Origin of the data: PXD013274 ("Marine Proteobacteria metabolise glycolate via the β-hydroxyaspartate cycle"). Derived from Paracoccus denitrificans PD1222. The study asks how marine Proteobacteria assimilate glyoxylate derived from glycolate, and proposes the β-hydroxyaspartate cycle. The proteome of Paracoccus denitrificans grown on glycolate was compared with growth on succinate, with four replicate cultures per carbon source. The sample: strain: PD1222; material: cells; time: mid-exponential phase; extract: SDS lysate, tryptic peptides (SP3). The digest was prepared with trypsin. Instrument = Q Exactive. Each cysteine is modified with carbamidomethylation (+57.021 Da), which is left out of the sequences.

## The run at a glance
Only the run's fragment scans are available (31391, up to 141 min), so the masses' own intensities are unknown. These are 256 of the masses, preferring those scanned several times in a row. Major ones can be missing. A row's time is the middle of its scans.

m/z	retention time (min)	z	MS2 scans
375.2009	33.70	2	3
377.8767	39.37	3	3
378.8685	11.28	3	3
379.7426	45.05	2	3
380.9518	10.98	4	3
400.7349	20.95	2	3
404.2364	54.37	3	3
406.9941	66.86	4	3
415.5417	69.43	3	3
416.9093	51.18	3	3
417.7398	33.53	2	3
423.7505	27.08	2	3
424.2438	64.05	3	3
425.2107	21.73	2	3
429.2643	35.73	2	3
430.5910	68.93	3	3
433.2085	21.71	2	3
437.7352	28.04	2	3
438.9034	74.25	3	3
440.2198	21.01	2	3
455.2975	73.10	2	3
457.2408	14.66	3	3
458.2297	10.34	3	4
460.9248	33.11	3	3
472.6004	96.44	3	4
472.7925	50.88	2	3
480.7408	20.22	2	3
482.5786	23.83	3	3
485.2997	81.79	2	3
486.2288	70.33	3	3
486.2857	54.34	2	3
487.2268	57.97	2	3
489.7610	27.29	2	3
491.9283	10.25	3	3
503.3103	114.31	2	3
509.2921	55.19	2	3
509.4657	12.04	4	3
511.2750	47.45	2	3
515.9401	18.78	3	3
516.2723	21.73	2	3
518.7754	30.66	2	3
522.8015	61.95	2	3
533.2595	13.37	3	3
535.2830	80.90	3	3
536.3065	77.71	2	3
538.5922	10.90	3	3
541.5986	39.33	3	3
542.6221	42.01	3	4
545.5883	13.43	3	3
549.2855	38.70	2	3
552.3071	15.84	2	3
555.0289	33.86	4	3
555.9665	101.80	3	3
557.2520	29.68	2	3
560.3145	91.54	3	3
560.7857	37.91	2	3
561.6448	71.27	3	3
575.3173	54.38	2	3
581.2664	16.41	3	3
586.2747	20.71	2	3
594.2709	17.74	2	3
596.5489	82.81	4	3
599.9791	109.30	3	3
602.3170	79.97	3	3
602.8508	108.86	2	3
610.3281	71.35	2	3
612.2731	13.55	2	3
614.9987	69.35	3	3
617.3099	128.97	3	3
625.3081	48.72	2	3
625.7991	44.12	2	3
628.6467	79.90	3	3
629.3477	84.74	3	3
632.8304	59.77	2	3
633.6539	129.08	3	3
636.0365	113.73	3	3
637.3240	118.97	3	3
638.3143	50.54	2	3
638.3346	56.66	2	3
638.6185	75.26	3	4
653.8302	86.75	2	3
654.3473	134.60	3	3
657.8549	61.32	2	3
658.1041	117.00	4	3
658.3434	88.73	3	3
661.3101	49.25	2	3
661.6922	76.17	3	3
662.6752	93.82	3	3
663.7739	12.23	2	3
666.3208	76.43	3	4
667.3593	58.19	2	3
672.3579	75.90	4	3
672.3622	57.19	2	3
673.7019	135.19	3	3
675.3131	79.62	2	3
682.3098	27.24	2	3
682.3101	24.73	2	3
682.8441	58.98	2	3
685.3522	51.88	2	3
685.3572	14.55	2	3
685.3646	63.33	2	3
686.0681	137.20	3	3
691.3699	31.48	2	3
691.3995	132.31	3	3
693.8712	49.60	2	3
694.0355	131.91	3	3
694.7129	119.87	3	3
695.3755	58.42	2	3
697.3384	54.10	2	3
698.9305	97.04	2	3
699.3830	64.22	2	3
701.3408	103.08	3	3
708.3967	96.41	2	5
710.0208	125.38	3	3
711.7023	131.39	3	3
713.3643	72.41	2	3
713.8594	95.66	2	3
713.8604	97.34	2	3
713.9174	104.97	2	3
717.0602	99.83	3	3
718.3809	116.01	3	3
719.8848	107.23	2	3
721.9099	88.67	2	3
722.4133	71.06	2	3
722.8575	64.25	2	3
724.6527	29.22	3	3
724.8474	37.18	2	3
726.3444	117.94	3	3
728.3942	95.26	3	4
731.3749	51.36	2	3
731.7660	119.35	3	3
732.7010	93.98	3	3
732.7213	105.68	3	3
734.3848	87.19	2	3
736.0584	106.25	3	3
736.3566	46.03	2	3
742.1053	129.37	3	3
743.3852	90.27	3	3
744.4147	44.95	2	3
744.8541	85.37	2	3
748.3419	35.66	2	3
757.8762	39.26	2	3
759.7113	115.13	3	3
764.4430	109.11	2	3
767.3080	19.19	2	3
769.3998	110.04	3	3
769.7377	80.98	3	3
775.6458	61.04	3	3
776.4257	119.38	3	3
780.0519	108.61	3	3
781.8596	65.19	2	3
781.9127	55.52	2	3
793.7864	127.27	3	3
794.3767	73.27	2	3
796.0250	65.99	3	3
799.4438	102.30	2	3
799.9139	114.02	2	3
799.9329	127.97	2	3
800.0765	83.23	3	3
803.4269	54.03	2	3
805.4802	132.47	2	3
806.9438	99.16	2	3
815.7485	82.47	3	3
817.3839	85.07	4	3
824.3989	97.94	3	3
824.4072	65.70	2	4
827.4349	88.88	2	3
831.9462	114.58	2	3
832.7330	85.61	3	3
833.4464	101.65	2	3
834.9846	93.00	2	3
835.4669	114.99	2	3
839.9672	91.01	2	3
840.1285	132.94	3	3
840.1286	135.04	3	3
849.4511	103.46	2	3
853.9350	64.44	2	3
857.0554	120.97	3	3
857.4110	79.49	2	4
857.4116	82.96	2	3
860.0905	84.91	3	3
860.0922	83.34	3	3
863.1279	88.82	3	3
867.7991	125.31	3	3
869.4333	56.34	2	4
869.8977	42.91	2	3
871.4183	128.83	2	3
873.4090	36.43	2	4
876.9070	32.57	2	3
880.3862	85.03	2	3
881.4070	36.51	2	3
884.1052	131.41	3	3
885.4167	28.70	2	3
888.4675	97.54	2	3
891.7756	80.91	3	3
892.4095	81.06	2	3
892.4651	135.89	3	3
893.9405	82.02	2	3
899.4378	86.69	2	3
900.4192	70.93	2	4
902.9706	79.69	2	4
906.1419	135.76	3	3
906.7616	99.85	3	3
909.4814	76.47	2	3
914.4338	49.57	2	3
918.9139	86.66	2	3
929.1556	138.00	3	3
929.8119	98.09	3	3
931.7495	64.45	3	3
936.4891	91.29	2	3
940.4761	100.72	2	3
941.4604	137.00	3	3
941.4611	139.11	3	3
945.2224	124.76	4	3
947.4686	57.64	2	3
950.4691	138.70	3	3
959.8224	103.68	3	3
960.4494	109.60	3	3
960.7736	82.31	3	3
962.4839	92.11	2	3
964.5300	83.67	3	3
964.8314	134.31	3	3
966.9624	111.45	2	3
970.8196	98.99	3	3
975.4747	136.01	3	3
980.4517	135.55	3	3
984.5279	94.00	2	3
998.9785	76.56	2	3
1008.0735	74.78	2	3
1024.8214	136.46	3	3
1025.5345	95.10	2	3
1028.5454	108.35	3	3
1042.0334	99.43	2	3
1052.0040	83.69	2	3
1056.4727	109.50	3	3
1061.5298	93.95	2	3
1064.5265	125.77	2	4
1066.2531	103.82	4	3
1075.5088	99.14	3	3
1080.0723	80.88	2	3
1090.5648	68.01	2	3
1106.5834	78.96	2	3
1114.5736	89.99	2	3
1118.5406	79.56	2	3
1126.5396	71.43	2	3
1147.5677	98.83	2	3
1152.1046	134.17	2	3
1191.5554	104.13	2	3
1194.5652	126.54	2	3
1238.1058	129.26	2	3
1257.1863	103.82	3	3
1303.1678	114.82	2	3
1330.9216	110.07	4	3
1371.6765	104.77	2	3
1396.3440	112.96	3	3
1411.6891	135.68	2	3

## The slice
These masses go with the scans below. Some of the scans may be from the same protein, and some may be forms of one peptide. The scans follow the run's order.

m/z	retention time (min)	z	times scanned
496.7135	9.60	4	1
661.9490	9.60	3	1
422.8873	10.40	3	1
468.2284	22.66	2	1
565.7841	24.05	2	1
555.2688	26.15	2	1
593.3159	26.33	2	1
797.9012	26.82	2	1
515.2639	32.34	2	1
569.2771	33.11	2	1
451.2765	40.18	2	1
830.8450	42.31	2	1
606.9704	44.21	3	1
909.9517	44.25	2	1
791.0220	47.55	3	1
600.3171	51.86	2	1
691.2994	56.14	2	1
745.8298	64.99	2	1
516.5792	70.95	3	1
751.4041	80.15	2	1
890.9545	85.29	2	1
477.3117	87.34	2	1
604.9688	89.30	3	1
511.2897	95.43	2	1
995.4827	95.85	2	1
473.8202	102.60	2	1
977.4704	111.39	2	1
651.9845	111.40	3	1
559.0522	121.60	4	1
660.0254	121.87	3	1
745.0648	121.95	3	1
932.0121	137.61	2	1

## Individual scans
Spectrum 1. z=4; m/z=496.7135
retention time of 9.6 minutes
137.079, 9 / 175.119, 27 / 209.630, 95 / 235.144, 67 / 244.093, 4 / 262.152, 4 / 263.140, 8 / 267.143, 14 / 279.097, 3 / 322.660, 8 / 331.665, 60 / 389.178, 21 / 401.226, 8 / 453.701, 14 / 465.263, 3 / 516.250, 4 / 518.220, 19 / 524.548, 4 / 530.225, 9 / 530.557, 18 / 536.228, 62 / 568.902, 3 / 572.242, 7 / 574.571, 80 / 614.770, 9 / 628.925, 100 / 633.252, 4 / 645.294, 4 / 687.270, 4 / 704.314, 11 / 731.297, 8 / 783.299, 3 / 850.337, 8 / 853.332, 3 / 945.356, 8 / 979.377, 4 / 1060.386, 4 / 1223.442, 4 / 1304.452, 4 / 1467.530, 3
Explained peaks: {"y1": 175.12, "y3 2+": 209.63, "a2": 235.14, "int(DQ)": 244.09, "b2": 263.14, "y4 2+": 267.14, "int(YD)": 279.10, "y5-H2O 2+": 322.66, "y5 2+": 331.67, "y6 2+": 389.18, "y3-NH3": 401.23, "y7 2+": 453.70, "y4-NH3": 516.25, "y8 2+": 518.22, "y13 3+": 536.23, "y14 3+": 574.57, "y15 3+": 628.93, "y10 2+": 633.25, "y5-NH3": 645.29, "y12-NH3 2+": 731.30}
Peptide: VYDQGRDDEEDEDSRR - 99%

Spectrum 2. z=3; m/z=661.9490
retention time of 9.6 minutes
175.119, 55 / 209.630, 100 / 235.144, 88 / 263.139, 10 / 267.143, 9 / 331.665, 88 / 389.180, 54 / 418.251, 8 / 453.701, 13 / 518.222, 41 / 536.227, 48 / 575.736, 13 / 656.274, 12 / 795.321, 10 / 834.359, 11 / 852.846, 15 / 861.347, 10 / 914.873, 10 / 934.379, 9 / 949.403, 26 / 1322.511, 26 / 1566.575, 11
The same neutral mass as scan 1, in a different charge state and at about the same time. Shared peaks include scan 1's y1, y3 2+, y4 2+, y5 2+, y6 2+, y7 2+, y8 2+ and y13 3+.
Explained peaks: {"y1": 175.12, "y3 2+": 209.63, "a2": 235.14, "b2": 263.14, "y4 2+": 267.14, "y5 2+": 331.67, "y6 2+": 389.18, "y3": 418.25, "y7 2+": 453.70, "y8 2+": 518.22, "y13 3+": 536.23, "y9 2+": 575.74, "prec-NH3 3+": 656.27, "y13-NH3 2+": 795.32, "y14-NH3 2+": 852.85, "y14 2+": 861.35, "y15-NH3 2+": 934.38, "b8": 949.40, "b11": 1322.51, "b13": 1566.58}
Peptide: VYDQGRDDEEDEDSRR - 99%

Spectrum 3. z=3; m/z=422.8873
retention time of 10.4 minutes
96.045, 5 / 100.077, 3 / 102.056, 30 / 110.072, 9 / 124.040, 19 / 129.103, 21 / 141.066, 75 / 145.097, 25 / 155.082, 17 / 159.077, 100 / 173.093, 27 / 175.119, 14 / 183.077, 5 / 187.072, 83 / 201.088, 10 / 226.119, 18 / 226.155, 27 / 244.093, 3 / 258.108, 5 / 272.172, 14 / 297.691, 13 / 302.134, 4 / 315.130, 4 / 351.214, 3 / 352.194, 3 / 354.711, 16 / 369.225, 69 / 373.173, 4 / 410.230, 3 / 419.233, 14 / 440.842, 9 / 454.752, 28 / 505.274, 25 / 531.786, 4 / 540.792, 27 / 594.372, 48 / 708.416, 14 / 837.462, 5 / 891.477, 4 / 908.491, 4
Explained peaks: {"E immonium": 102.06, "int(AT-CO)": 145.10, "int(AT-H2O)": 155.08, "a2": 159.08, "int(AT)": 173.09, "y1": 175.12, "int(EA-H2O)": 183.08, "b2": 187.07, "int(EA)": 201.09, "int(PK)": 226.16, "int(EN)": 244.09, "b3": 258.11, "y2": 272.17, "y5 2+": 297.69, "int(EAT)": 302.13, "int(AEN)": 315.13, "y3-H2O": 351.21, "y3-NH3": 352.19, "y6 2+": 354.71, "y3": 369.23, "int(EATA)": 373.17, "y7-H2O 2+": 410.23, "y7 2+": 419.23, "y8 2+": 454.75, "y9 2+": 505.27, "y10-H2O 2+": 531.79, "y10 2+": 540.79, "y5": 594.37, "y6": 708.42, "y7": 837.46, "y8-NH3": 891.48, "y8": 908.49}
Peptide: GEATAENPKPPR - 99%

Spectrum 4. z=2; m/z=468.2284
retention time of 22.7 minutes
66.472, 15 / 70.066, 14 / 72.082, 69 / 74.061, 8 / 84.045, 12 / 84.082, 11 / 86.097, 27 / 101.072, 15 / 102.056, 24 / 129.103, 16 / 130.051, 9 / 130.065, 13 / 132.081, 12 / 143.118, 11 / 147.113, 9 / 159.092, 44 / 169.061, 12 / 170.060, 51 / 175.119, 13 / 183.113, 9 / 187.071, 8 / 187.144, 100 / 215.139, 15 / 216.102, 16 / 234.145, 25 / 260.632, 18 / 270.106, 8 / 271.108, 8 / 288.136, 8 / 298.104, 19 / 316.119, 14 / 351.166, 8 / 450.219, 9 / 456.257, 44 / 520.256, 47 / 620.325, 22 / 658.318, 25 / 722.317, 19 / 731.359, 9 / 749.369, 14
Explained peaks: {"V immonium": 72.08, "E-H2O immonium": 84.05, "K-NH3 immonium": 84.08, "E immonium": 102.06, "y1-H2O": 129.10, "y1": 147.11, "W immonium": 159.09, "y2": 234.15, "a2": 288.14, "y4": 450.22, "y6": 620.33, "y7-H2O": 731.36, "y7": 749.37}
Peptide: WEVASESK - 99%

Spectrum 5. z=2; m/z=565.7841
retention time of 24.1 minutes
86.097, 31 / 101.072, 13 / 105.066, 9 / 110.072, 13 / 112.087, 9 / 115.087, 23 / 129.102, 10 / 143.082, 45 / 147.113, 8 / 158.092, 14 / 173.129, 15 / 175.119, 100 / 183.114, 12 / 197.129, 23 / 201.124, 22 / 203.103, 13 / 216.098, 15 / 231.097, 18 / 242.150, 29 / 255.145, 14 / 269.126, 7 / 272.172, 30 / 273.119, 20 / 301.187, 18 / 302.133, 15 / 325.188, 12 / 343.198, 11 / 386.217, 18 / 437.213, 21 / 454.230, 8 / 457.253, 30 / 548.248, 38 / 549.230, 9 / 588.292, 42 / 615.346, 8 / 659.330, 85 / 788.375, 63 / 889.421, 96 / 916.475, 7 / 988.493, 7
Explained peaks: {"R-NH3 immonium": 112.09, "a2": 115.09, "b2": 143.08, "y1-NH3": 158.09, "int(VT-CO)": 173.13, "y1": 175.12, "int(VT-H2O)": 183.11, "int(VT)": 201.12, "int(TE-CO)": 203.10, "int(TE)": 231.10, "b3": 242.15, "y2-NH3": 255.15, "y2": 272.17, "int(TEA)": 302.13, "b4-H2O": 325.19, "b4": 343.20, "y3": 386.22, "b5-H2O": 454.23, "y4": 457.25, "y5": 588.29, "y6": 659.33, "y7": 788.38, "y8": 889.42, "y9": 988.49}
Peptide: AAVTEAMANPR - 99%

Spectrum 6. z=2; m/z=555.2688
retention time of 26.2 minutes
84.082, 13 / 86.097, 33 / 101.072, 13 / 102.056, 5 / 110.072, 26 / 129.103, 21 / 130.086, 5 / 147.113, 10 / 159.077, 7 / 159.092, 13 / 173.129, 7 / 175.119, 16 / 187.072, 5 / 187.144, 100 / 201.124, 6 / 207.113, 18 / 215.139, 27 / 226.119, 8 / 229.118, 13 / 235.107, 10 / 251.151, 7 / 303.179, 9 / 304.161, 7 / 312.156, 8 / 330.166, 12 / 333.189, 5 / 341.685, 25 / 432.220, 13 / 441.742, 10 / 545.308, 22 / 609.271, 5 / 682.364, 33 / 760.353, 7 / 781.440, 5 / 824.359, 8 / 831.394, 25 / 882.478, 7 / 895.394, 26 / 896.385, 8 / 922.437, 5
Explained peaks: {"L/I immonium": 86.10, "Q immonium": 101.07, "E immonium": 102.06, "y1": 175.12, "a2": 187.14, "b2": 215.14, "y3": 333.19, "y5": 609.27, "y7": 824.36, "y8-CH4SO": 831.39, "y8": 895.39}
Peptide: TIASQM[+15.9949]ESAR - 99%
Probably mixed in: LDTVHIEGAR, charge 2, m/z 555.80; its peaks: b2 229.12, y3 303.18, b3 330.17, y4 432.22, y5 545.31, y6 682.36, y8 882.48

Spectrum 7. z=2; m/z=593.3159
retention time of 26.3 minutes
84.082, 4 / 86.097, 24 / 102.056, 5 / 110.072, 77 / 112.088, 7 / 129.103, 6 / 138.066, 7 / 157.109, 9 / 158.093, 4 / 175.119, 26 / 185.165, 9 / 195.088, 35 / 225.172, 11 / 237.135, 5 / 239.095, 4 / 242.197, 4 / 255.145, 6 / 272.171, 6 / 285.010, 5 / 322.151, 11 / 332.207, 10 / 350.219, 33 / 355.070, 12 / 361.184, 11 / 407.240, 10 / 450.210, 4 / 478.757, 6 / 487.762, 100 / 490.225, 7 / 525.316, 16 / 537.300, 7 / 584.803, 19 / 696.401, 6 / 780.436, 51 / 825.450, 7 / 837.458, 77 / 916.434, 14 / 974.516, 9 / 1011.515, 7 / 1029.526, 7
Explained peaks: {"L/I immonium": 86.10, "E immonium": 102.06, "R-NH3 immonium": 112.09, "y1-H2O": 157.11, "y1-NH3": 158.09, "y1": 175.12, "a2": 242.20, "b3-NH3": 350.22, "y3": 361.18, "y8-NH3 2+": 450.21, "y4": 490.23, "prec-NH3 2+": 584.80, "b6": 696.40, "b7": 825.45, "y8": 916.43, "b9": 1011.52, "y9": 1029.53}
Peptide: RLPSIEEGER - 99%
Probably mixed in: LVHGPSAPGVPR, charge 2, m/z 593.84; its peaks: y2 272.17, b4 407.24, y5 525.32, y8 780.44, y9 837.46, y10 974.52

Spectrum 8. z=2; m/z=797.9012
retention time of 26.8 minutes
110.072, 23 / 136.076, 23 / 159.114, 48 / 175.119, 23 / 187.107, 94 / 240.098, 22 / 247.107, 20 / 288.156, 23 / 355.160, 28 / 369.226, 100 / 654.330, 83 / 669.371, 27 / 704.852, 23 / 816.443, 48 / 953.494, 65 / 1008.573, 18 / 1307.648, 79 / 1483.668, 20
Explained peaks: {"H immonium": 110.07, "a2": 159.11, "y1": 175.12, "b2": 187.11, "b3": 288.16, "int(PEQ)": 355.16, "y3": 369.23, "y11 2+": 654.33, "y6": 669.37, "y12 2+": 704.85, "y7": 816.44, "y8": 953.49, "y11": 1307.65}
Peptide: SVTPEQHFTQAPPR - 99%

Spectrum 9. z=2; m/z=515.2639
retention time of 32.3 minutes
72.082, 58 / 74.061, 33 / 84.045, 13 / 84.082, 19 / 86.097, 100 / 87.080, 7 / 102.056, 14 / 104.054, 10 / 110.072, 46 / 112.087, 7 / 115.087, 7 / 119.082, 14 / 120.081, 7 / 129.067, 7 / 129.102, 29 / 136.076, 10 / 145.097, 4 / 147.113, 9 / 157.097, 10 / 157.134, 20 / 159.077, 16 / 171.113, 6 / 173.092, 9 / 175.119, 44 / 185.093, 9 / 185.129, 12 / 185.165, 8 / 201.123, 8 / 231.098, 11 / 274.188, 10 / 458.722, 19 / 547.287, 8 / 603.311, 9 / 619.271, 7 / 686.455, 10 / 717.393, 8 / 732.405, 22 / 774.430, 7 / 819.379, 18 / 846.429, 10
Explained peaks: {"E-H2O immonium": 84.05, "L/I immonium": 86.10, "E immonium": 102.06, "R-NH3 immonium": 112.09, "y1": 175.12, "y8 2+": 458.72, "y5": 619.27, "y7": 819.38}
Peptide: LPSIEEGER - 99%

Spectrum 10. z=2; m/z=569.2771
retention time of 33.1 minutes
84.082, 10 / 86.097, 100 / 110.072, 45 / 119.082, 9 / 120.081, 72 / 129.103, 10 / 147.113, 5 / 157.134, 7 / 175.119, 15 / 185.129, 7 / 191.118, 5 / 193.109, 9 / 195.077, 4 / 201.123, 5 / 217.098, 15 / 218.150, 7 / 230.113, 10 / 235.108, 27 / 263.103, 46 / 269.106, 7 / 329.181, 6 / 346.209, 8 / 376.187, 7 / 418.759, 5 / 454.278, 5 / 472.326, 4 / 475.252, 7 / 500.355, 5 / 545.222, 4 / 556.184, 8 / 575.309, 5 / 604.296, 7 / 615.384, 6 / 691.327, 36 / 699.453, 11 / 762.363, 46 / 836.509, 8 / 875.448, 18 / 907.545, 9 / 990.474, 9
Explained peaks: {"K-NH3 immonium": 84.08, "L/I immonium": 86.10, "F immonium": 120.08, "y1-H2O": 129.10, "y1": 147.11, "int(IA-CO)": 157.13, "int(IA)": 185.13, "y2-NH3": 201.12, "y2": 218.15, "a2": 235.11, "b2": 263.10, "y3-NH3": 329.18, "y3": 346.21, "b3": 376.19, "y4": 475.25, "y5": 604.30, "y6": 691.33, "y7": 762.36, "y8": 875.45, "y9": 990.47}
Peptide: FDIASEEQAK - 99%

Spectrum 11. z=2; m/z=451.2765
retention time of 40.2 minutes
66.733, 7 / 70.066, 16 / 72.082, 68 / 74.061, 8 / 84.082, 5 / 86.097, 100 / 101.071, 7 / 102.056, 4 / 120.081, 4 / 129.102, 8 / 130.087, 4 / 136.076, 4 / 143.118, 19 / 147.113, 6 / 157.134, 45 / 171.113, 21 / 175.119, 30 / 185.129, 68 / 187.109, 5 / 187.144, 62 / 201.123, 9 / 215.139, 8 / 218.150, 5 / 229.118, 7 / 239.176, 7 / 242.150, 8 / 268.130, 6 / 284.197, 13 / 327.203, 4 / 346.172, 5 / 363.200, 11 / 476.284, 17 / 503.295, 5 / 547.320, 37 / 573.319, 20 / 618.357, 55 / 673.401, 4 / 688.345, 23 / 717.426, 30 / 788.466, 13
Explained peaks: {"V immonium": 72.08, "T immonium": 74.06, "L/I immonium": 86.10, "int(AV-CO)": 143.12, "a2": 157.13, "int(AV)": 171.11, "y1": 175.12, "b2": 185.13, "int(IT-CO)": 187.14, "int(IT)": 215.14, "int(AVA)": 242.15, "b3": 284.20, "y3-NH3": 346.17, "y3": 363.20, "y4": 476.28, "y5": 547.32, "y6": 618.36, "y7": 717.43, "y8": 788.47}
Peptide: LAVAAITSR - 99%

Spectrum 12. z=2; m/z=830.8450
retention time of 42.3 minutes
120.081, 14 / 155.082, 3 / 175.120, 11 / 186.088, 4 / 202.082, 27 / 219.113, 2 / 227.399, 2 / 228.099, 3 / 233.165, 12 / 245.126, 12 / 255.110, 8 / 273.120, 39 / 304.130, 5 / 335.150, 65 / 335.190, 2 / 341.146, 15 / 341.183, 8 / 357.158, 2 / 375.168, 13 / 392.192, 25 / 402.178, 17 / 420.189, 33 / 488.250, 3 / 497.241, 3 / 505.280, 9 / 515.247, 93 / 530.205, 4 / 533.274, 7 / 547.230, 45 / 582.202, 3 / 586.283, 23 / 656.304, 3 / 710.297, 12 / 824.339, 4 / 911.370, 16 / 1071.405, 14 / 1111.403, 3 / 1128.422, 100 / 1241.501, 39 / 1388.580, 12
Explained peaks: {"F immonium": 120.08, "y1": 175.12, "int(GGA)": 186.09, "b3": 202.08, "int(AF)": 219.11, "a4": 245.13, "b4-H2O": 255.11, "b4": 273.12, "y2": 335.15, "int(NYP)": 375.17, "a5": 392.19, "b5-H2O": 402.18, "b5": 420.19, "a6": 505.28, "y4-NH3": 530.21, "b6": 533.27, "y4": 547.23, "y5": 710.30, "y6": 824.34, "y7": 911.37, "y8": 1071.41, "y9-NH3": 1111.40, "y9": 1128.42, "y10": 1241.50, "y11": 1388.58}
Peptide: SGGAFIGCSNYPDCR - 99%

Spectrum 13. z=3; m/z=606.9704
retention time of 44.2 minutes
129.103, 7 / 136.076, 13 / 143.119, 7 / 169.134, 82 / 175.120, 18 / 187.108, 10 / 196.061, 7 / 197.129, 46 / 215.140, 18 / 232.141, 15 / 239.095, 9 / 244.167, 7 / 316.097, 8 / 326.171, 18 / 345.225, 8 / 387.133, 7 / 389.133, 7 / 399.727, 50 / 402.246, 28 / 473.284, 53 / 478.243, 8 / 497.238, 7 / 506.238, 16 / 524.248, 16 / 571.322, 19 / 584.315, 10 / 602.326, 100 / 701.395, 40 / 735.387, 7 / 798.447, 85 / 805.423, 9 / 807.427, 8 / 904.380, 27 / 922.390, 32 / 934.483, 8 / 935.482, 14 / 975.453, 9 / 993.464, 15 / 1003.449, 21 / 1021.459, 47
Explained peaks: {"int(VP-CO)": 169.13, "y1": 175.12, "int(VP)": 197.13, "a2": 215.14, "y2": 232.14, "int(PVE)": 326.17, "y3": 345.23, "y8 2+": 399.73, "y4": 402.25, "y5": 473.28, "b5-H2O": 506.24, "b5": 524.25, "y6-H2O": 584.32, "y6": 602.33, "y7": 701.40, "y8": 798.45, "b9-H2O": 904.38, "b9": 922.39, "a10": 993.46, "b10-H2O": 1003.45, "b10": 1021.46}
Peptide: EIGSHPEDGVPVEAGIGR - 99%

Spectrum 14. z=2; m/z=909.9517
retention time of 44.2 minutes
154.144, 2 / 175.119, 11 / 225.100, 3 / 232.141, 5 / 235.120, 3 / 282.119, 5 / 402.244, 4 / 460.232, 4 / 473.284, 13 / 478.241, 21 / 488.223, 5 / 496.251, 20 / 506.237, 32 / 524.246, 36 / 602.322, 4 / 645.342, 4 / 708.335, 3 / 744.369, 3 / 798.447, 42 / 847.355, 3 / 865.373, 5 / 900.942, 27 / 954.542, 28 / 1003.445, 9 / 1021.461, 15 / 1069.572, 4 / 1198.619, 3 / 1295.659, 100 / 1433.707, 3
Same neutral mass as scan 13, in a different charge state and at about the same time. The peaks in common include that scan's b5, b10, y1, y2, y4, y5, y6 and y8.
Explained peaks: {"y1": 175.12, "int(SH)": 225.10, "y2": 232.14, "int(HP)": 235.12, "int(GSH)": 282.12, "y4": 402.24, "y5": 473.28, "a5": 496.25, "b5-H2O": 506.24, "b5": 524.25, "y6": 602.32, "y8": 798.45, "b8-H2O": 847.36, "b8": 865.37, "prec-H2O 2+": 900.94, "y10": 954.54, "b10-H2O": 1003.45, "b10": 1021.46, "y11": 1069.57, "y12": 1198.62, "y13": 1295.66}
Peptide: EIGSHPEDGVPVEAGIGR - 99%

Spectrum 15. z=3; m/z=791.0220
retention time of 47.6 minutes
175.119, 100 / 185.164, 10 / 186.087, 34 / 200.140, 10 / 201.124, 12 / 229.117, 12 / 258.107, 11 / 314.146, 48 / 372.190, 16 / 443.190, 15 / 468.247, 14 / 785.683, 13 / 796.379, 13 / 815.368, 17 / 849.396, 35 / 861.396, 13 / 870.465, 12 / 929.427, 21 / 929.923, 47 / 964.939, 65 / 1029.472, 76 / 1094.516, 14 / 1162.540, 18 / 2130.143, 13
Explained peaks: {"y1": 175.12, "b2": 186.09, "int(LS)": 201.12, "int(QE)": 258.11, "b3": 314.15, "b4": 443.19, "y13 2+": 796.38, "y7": 849.40, "y15 2+": 929.43, "y16 2+": 964.94, "y17 2+": 1029.47, "y10": 1162.54}
Peptide: NAQEAHECIRPTDMMLSPDR - 90%

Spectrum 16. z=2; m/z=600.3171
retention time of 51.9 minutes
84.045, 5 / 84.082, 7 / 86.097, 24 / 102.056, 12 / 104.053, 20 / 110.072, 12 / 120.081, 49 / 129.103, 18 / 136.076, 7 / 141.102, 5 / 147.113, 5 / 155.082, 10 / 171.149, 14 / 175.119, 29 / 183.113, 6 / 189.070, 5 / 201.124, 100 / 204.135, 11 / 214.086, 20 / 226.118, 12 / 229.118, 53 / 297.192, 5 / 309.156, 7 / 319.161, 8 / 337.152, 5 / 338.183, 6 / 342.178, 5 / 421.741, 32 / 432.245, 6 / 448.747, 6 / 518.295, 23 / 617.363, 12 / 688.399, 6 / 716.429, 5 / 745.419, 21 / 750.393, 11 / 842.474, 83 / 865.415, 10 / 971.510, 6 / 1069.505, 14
Explained peaks: {"E-H2O immonium": 84.05, "L/I immonium": 86.10, "E immonium": 102.06, "int(PG)": 155.08, "y1": 175.12, "a2": 201.12, "int(PGA)": 226.12, "b2": 229.12, "y8 2+": 421.74, "y4": 518.30, "y5": 617.36, "y6": 688.40, "y7": 745.42, "y8": 842.47, "y9": 971.51}
Peptide: DLEPGAVTLER - 99%

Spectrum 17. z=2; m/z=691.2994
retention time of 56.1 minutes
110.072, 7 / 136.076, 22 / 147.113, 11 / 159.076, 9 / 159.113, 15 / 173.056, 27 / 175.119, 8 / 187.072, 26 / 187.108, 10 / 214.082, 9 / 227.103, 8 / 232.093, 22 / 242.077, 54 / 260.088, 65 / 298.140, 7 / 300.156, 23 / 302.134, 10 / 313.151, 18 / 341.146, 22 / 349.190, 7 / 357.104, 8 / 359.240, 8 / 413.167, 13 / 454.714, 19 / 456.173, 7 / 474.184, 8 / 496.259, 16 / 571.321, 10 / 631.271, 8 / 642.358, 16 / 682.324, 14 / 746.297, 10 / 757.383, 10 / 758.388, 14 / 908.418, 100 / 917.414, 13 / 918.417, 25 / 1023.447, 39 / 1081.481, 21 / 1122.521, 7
Explained peaks: {"y1": 147.11, "int(SV-CO)": 159.11, "b2": 173.06, "int(SV)": 187.11, "int(PE)": 227.10, "a3": 232.09, "b3-H2O": 242.08, "b3": 260.09, "int(PEA)": 298.14, "int(SVD)": 302.13, "b4-H2O": 341.15, "y3": 349.19, "int(DPEA)": 413.17, "y8 2+": 454.71, "b5-H2O": 456.17, "b5": 474.18, "y4": 496.26, "int(PEADFA)": 631.27, "y6": 682.32, "y8": 908.42, "y9": 1023.45, "y10": 1122.52}
Peptide: DGSVDPEADFAMK - 99%
Probably mixed in: DALYCDAPDALR, charge 2, m/z 690.32; its peaks: y1 175.12, b2 187.07, b3 300.16, y3 359.24, y5 571.32, y6 642.36, y7 757.38, y8 917.41

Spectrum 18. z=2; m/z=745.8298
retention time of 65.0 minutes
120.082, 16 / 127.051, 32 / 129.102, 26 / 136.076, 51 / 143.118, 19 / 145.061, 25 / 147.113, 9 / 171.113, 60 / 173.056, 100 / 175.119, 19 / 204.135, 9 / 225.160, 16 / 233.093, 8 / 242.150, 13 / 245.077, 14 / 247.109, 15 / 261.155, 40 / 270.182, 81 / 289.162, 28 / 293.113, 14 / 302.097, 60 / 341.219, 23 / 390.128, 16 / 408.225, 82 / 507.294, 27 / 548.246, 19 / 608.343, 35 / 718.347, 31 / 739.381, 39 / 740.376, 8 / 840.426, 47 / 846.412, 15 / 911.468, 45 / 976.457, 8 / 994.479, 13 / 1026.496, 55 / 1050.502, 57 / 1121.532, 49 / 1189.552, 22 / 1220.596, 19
Explained peaks: {"F immonium": 120.08, "y1-H2O": 129.10, "Y immonium": 136.08, "a2": 145.06, "y1": 147.11, "b2": 173.06, "y2": 204.14, "int(DE)": 245.08, "y3": 261.16, "int(EY)": 293.11, "b3": 302.10, "y4": 408.23, "y5": 507.29, "y6": 608.34, "y7": 739.38, "y8": 840.43, "y9": 911.47, "y10": 1026.50, "y11": 1189.55}
Peptide: GDEYDATMTVFGGK - 99%
Probably mixed in: VAVVAGFQGLGSDNR, charge 2, m/z 745.39; its peaks: b2 171.11, y1 175.12, b3 270.18, y2 289.16, y5 548.25, y7 718.35, y8 846.41, y10 1050.50, y11 1121.53, y12 1220.60

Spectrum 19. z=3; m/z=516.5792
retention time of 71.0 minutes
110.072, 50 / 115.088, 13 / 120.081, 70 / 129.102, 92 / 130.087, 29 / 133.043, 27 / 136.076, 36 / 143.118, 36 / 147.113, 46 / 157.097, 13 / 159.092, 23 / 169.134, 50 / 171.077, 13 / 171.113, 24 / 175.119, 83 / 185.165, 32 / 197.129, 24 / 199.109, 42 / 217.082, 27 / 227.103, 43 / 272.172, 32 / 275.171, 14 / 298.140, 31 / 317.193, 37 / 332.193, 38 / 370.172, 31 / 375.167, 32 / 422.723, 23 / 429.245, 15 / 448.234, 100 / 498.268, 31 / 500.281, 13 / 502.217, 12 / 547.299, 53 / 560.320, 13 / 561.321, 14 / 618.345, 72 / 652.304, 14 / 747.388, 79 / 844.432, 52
Explained peaks: {"y1": 175.12, "b2": 217.08, "int(APE)": 298.14, "y3": 317.19, "y8 2+": 422.72, "y4": 448.23, "b5": 502.22, "y5": 547.30, "y6": 618.35, "y7": 747.39, "y8": 844.43}
Peptide: TDGIDMAPEAVMAAR - 99%

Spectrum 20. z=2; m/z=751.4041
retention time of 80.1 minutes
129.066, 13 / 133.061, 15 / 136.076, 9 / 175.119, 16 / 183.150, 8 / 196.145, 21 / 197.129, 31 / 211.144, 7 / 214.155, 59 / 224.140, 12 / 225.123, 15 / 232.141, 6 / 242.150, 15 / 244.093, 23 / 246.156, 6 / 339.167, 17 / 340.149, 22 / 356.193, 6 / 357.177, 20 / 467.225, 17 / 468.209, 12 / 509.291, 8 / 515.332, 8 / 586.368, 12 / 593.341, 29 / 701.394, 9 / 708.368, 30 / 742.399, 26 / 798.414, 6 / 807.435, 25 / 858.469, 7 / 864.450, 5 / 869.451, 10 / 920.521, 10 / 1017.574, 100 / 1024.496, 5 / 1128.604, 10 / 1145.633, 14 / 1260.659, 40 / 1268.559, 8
Explained peaks: {"Y immonium": 136.08, "y1": 175.12, "int(PL-CO)": 183.15, "int(PL)": 211.14, "a2": 214.16, "b2-H2O": 224.14, "b2-NH3": 225.12, "b2": 242.15, "int(DQ)": 244.09, "y2": 246.16, "b3-H2O": 339.17, "b3-NH3": 340.15, "b3": 357.18, "b4-H2O": 467.23, "b4-NH3": 468.21, "y9 2+": 509.29, "y5": 593.34, "y6": 708.37, "prec-H2O 2+": 742.40, "y7": 807.44, "y8": 920.52, "y9": 1017.57, "y10-NH3": 1128.60, "y10": 1145.63, "y11": 1260.66}
Peptide: QIDQPLVDAYLAR - 99%
Probably mixed in: EREALQAAIDECYDAGLLGR, charge 3, m/z 750.70; its peaks: y2 232.14, y5 515.33, y6 586.37, y7 701.39, b7 798.41, b8 869.45, y9 1024.50, y11 1268.56

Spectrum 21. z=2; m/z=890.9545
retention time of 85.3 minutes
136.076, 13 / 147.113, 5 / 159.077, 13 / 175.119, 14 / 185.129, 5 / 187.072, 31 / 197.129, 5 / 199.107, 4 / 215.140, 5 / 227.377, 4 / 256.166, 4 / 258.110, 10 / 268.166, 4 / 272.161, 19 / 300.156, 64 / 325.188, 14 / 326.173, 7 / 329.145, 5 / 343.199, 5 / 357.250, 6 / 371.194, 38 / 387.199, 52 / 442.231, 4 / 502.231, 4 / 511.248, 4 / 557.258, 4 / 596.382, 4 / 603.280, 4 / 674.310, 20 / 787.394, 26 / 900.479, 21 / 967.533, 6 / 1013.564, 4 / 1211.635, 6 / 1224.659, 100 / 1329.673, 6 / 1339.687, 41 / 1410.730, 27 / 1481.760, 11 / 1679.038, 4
Explained peaks: {"a2": 159.08, "y1": 175.12, "int(AL)": 185.13, "b2": 187.07, "int(ALA)": 256.17, "int(AAD)": 258.11, "a3": 272.16, "b3": 300.16, "int(PNL)": 325.19, "a4": 343.20, "b4": 371.19, "y3": 387.20, "b5": 442.23, "y4": 502.23, "b6": 557.26, "y5": 603.28, "y6": 674.31, "y7": 787.39, "y8": 900.48, "y9": 1013.56, "y11": 1224.66, "y12": 1339.69, "y13": 1410.73, "y14": 1481.76}
Peptide: DALAADPNLILATDPDR - 99%

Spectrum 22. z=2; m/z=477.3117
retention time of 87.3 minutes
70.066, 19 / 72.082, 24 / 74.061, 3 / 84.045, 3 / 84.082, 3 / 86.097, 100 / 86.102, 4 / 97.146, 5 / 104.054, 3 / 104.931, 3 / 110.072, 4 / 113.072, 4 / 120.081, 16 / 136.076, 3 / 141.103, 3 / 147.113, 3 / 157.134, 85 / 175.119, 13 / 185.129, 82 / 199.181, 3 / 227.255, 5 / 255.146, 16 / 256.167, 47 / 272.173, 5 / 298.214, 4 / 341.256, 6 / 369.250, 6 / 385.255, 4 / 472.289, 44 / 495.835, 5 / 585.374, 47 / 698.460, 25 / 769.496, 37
Explained peaks: {"P immonium": 70.07, "L/I immonium": 86.10, "a2": 157.13, "y1": 175.12, "b2": 185.13, "y2-NH3": 255.15, "b3": 256.17, "y2": 272.17, "int(LAL)": 298.21, "a4": 341.26, "b4": 369.25, "y3": 385.26, "y4": 472.29, "y5": 585.37, "y6": 698.46, "y7": 769.50}
Peptide: ALALLSLPR - 99%

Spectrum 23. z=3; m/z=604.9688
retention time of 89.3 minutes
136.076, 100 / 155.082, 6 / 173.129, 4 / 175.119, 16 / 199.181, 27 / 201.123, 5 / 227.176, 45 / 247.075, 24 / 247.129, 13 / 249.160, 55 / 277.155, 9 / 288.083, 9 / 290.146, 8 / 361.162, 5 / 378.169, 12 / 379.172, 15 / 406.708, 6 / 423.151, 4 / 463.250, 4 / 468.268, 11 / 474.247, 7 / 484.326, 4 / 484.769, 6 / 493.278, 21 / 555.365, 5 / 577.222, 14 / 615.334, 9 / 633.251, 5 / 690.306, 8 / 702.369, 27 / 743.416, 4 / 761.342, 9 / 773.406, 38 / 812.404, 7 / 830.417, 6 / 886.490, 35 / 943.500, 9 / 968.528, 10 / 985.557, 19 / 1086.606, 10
Explained peaks: {"Y immonium": 136.08, "int(TV-CO)": 173.13, "y1": 175.12, "int(TV)": 201.12, "a2": 249.16, "b2": 277.16, "int(GDD)": 288.08, "y4": 468.27, "y9-NH3 2+": 484.77, "y9 2+": 493.28, "y5": 615.33, "y6": 702.37, "y7": 773.41, "y8": 886.49, "y9-NH3": 968.53, "y9": 985.56, "y10": 1086.61}
Peptide: YLGDDYTVLASFGHVR - 99%

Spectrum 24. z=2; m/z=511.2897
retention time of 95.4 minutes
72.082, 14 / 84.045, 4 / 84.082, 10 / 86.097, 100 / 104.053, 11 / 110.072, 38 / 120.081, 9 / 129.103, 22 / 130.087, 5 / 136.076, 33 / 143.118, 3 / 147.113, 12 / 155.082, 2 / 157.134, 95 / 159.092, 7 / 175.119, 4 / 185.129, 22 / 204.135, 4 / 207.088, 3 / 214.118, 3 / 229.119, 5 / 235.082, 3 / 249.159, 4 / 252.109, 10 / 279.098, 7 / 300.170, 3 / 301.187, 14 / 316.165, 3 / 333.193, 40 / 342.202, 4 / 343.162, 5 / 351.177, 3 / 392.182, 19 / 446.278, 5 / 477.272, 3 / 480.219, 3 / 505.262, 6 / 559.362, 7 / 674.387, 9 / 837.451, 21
Explained peaks: {"K-NH3 immonium": 84.08, "L/I immonium": 86.10, "y1-H2O": 129.10, "y1-NH3": 130.09, "Y immonium": 136.08, "y1": 147.11, "a2": 157.13, "W immonium": 159.09, "b2": 185.13, "int(DL)": 229.12, "int(YD)": 279.10, "int(IW)": 300.17, "y2-NH3": 316.17, "y2": 333.19, "int(DLI)": 342.20, "int(LYD)": 392.18, "y3": 446.28, "int(LYDL)": 505.26, "y4": 559.36, "y5": 674.39, "y6": 837.45}
Peptide: ALYDLIWK - 99%

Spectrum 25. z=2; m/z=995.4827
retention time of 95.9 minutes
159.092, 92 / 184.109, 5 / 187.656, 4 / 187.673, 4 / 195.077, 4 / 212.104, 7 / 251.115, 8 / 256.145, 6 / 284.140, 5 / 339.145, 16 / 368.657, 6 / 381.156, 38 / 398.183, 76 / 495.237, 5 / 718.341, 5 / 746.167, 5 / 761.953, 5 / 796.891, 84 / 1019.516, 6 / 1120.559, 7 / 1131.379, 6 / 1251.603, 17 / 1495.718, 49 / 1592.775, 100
Explained peaks: {"W immonium": 159.09, "a2": 184.11, "b2-NH3": 195.08, "b2": 212.10, "int(PW-CO)": 256.15, "int(PW)": 284.14, "b3-NH3": 381.16, "b3": 398.18, "b4": 495.24, "y6": 718.34, "y14 2+": 796.89, "y9": 1019.52, "y10": 1120.56, "y11": 1251.60, "y13": 1495.72, "y14": 1592.78}
Peptide: NPWPPFMTSTLQQEASR - 90%

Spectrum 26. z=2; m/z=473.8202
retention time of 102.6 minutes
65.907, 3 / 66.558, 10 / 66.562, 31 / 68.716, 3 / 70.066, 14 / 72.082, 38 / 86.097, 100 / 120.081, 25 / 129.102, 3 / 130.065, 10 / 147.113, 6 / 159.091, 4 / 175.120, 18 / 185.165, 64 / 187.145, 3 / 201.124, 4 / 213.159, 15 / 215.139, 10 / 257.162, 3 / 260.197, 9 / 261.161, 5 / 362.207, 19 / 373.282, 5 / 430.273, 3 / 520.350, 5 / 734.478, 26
Explained peaks: {"V immonium": 72.08, "L/I immonium": 86.10, "F immonium": 120.08, "y1-H2O": 129.10, "y1": 147.11, "a2": 185.17, "int(TI-CO)": 187.15, "int(VT)": 201.12, "b2": 213.16, "int(TI)": 215.14, "y2": 260.20, "int(IF)": 261.16, "int(TIF)": 362.21, "y3": 373.28, "y4": 520.35, "y6": 734.48}
Peptide: LVTIFLLK - 99%

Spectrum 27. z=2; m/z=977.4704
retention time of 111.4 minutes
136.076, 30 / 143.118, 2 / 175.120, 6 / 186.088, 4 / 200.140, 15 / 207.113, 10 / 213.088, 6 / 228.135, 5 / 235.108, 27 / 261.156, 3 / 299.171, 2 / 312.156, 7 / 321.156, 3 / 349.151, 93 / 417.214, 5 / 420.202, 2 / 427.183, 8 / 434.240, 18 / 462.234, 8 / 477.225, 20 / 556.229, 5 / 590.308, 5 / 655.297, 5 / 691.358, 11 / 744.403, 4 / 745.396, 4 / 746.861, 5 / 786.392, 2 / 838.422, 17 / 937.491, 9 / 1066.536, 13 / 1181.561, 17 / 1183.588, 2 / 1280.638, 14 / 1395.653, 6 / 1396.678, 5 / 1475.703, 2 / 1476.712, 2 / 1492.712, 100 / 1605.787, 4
Explained peaks: {"Y immonium": 136.08, "y1": 175.12, "int(AN)": 186.09, "int(NL-CO)": 200.14, "a2": 207.11, "int(PD)": 213.09, "int(NL)": 228.14, "b2": 235.11, "int(ANL)": 299.17, "int(PDV)": 312.16, "a3": 321.16, "b3": 349.15, "y3": 420.20, "int(PDVD)": 427.18, "a4": 434.24, "b4": 462.23, "y4": 477.23, "int(PDVDE)": 556.23, "y5": 590.31, "int(PDVDEV)": 655.30, "y6": 691.36, "y13 2+": 746.86, "y7": 838.42, "y8": 937.49, "y9": 1066.54, "y10": 1181.56, "y11": 1280.64, "y12": 1395.65, "y13-NH3": 1475.70, "y13-NH3 isotope": 1476.71, "y13": 1492.71, "y14": 1605.79}
Peptide: YANLPDVDEVFTIGMNR - 99%

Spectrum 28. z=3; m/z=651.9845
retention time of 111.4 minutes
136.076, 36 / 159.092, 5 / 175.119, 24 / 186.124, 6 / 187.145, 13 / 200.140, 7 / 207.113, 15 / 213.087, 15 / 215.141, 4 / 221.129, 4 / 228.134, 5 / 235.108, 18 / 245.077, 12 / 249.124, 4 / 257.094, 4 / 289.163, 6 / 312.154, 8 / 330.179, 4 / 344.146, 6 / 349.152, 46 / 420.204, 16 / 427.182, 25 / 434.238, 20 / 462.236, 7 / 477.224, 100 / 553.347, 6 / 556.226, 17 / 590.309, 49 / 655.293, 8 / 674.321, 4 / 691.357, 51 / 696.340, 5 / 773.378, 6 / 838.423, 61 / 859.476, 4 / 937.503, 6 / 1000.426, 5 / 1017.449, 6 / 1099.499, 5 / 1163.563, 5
Same neutral mass as scan 27, in a different charge state and at about the same time. Shared peaks include scan 27's b4, y1, y3, y4, y5, y6, y7 and y8.
Explained peaks: {"Y immonium": 136.08, "y1": 175.12, "int(TI-CO)": 187.15, "int(NL-CO)": 200.14, "a2": 207.11, "int(PD)": 213.09, "int(TI)": 215.14, "int(FT-CO)": 221.13, "int(NL)": 228.13, "b2": 235.11, "int(DE)": 245.08, "int(FT)": 249.12, "y2": 289.16, "int(PDV)": 312.15, "int(VDE)": 344.15, "b3": 349.15, "y3": 420.20, "int(PDVD)": 427.18, "a4": 434.24, "b4": 462.24, "y4": 477.22, "int(PDVDE)": 556.23, "y5": 590.31, "int(PDVDEV)": 655.29, "b6": 674.32, "y6": 691.36, "b7": 773.38, "y7": 838.42, "y8": 937.50, "b9-NH3": 1000.43, "b9": 1017.45, "b10-NH3": 1099.50, "y10-H2O": 1163.56}
Peptide: YANLPDVDEVFTIGMNR - 99%

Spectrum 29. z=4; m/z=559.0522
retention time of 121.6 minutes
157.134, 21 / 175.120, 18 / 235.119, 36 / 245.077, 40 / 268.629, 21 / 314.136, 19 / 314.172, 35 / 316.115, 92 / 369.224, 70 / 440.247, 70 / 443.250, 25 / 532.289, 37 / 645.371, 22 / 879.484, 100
Explained peaks: {"y1": 175.12, "int(PH)": 235.12, "int(DE)": 245.08, "int(EAL)": 314.17, "int(DEA)": 316.12, "y3": 369.22, "y7 2+": 440.25, "b4": 443.25, "y4": 532.29, "y5": 645.37, "y7": 879.48}
Peptide: ITEVLDAIDEALAPHLYPPR - 90%

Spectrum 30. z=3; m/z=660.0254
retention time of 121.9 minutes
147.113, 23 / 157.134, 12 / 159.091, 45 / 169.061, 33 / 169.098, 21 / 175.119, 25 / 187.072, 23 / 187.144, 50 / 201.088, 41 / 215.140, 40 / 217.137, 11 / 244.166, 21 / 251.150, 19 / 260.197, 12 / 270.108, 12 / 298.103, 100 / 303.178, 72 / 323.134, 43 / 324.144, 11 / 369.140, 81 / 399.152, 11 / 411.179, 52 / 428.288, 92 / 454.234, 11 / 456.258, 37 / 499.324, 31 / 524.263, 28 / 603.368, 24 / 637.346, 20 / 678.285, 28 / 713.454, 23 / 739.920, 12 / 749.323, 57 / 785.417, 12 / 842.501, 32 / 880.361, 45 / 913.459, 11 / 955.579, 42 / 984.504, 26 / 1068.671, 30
Explained peaks: {"y1": 147.11, "W immonium": 159.09, "b2-H2O": 169.06, "int(AP)": 169.10, "b2": 187.07, "int(TL-CO)": 187.14, "int(EA)": 201.09, "int(TL)": 215.14, "int(HL)": 251.15, "y2": 260.20, "b3-H2O": 298.10, "int(WH)": 324.14, "b4-H2O": 369.14, "int(SWH)": 411.18, "y4": 428.29, "y5": 499.32, "int(ISWH)": 524.26, "y11 2+": 603.37, "y7": 713.45, "y13 2+": 739.92, "y8": 842.50, "y9": 955.58, "y10": 1068.67}
Peptide: EGEAISWHLLETLAPALK - 99%

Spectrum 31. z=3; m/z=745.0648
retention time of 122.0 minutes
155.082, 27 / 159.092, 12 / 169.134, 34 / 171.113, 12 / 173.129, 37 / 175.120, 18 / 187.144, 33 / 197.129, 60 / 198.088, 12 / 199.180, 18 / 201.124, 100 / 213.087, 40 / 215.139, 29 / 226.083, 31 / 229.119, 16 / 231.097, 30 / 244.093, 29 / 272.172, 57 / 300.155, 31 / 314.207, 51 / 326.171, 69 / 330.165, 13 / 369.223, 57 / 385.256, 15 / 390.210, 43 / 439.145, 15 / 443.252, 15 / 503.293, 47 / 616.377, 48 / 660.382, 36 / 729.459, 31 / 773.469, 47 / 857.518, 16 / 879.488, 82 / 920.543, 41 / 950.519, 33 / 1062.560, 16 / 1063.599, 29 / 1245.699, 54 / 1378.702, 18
Same neutral mass as scan 29, at another charge and at about the same time. Shared peaks include scan 29's b4, y1, y3 and y7.
Explained peaks: {"y1": 175.12, "a2": 187.14, "b2-H2O": 197.13, "b2": 215.14, "y2": 272.17, "int(LDA)": 300.16, "b3-H2O": 326.17, "int(TEV)": 330.17, "y3": 369.22, "b4": 443.25, "y7": 879.49, "y8": 950.52, "y9": 1063.60, "y12": 1378.70}
Peptide: ITEVLDAIDEALAPHLYPPR - 90%

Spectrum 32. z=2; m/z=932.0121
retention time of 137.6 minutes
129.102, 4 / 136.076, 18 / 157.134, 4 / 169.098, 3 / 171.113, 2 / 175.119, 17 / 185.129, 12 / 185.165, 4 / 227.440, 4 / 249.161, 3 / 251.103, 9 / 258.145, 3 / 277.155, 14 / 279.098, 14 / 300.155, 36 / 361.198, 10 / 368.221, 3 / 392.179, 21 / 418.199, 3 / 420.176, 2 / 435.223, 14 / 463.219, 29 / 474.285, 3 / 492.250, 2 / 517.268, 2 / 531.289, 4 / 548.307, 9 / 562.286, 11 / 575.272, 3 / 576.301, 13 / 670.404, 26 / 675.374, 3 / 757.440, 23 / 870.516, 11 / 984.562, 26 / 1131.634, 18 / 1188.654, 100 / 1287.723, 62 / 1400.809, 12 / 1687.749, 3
Explained peaks: {"Y immonium": 136.08, "a2": 157.13, "y1": 175.12, "b2": 185.13, "int(YL-CO)": 249.16, "int(DY-CO)": 251.10, "int(YL)": 277.16, "int(DY)": 279.10, "b3": 300.16, "y2": 361.20, "int(LDY)": 392.18, "a4": 435.22, "b4": 463.22, "y3": 474.29, "a5": 548.31, "b5": 576.30, "y5": 670.40, "b6": 675.37, "y6": 757.44, "y7": 870.52, "y8": 984.56, "y9": 1131.63, "y10": 1188.65, "y11": 1287.72, "y12": 1400.81}
Peptide: ALDYLVGFNLSPVLWR - 99%

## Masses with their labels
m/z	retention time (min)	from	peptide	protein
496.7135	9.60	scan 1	VYDQGRDDEEDEDSRR	topA
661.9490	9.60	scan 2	VYDQGRDDEEDEDSRR	topA
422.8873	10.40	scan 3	GEATAENPKPPR	topA
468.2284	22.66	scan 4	WEVASESK	topA
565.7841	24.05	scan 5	AAVTEAMANPR	topA
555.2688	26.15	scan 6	TIASQM[+15.9949]ESAR	topA
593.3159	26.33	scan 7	RLPSIEEGER	topA
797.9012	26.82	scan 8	SVTPEQHFTQAPPR	topA
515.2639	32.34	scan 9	LPSIEEGER	topA
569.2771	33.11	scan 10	FDIASEEQAK	topA
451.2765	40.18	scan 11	LAVAAITSR	topA
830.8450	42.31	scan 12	SGGAFIGCSNYPDCR	topA
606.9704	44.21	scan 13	EIGSHPEDGVPVEAGIGR	topA
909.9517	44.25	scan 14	EIGSHPEDGVPVEAGIGR	topA
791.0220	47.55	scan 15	NAQEAHECIRPTDMMLSPDR	topA
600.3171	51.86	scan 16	DLEPGAVTLER	topA
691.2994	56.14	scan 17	DGSVDPEADFAMK	topA
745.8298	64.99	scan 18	GDEYDATMTVFGGK	topA
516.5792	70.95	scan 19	TDGIDMAPEAVMAAR	topA
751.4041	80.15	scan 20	QIDQPLVDAYLAR	topA
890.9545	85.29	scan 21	DALAADPNLILATDPDR	topA
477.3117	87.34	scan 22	ALALLSLPR	topA
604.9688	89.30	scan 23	YLGDDYTVLASFGHVR	topA
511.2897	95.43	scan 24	ALYDLIWK	topA
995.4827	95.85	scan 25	NPWPPFMTSTLQQEASR	topA
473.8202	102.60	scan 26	LVTIFLLK	topA
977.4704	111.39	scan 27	YANLPDVDEVFTIGMNR	topA
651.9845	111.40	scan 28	YANLPDVDEVFTIGMNR	topA
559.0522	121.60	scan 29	ITEVLDAIDEALAPHLYPPR	topA
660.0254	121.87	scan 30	EGEAISWHLLETLAPALK	topA
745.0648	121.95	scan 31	ITEVLDAIDEALAPHLYPPR	topA
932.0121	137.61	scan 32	ALDYLVGFNLSPVLWR	topA

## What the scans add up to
- Scans 1, 2, 3, 4, 5, 6, 7, 8, 9, 10, 11, 12, 13, 14, 15, 16, 17, 18, 19, 20, 21, 22, 23, 24, 25, 26, 27, 28, 29, 30, 31 and 32: 28 peptides of DNA topoisomerase 1 (topA, A1AZS7). These scans cover residues 18-33, 39-59, 67-101, 117-140, 142-157, 203-216, 221-239, 254-270, 297-311, 336-355, 365-372, 374-383, 415-439, 444-457, 506-513, 564-583, 607-621, 661-672, 689-715, 726-742 and 797-807 of its 851 residues.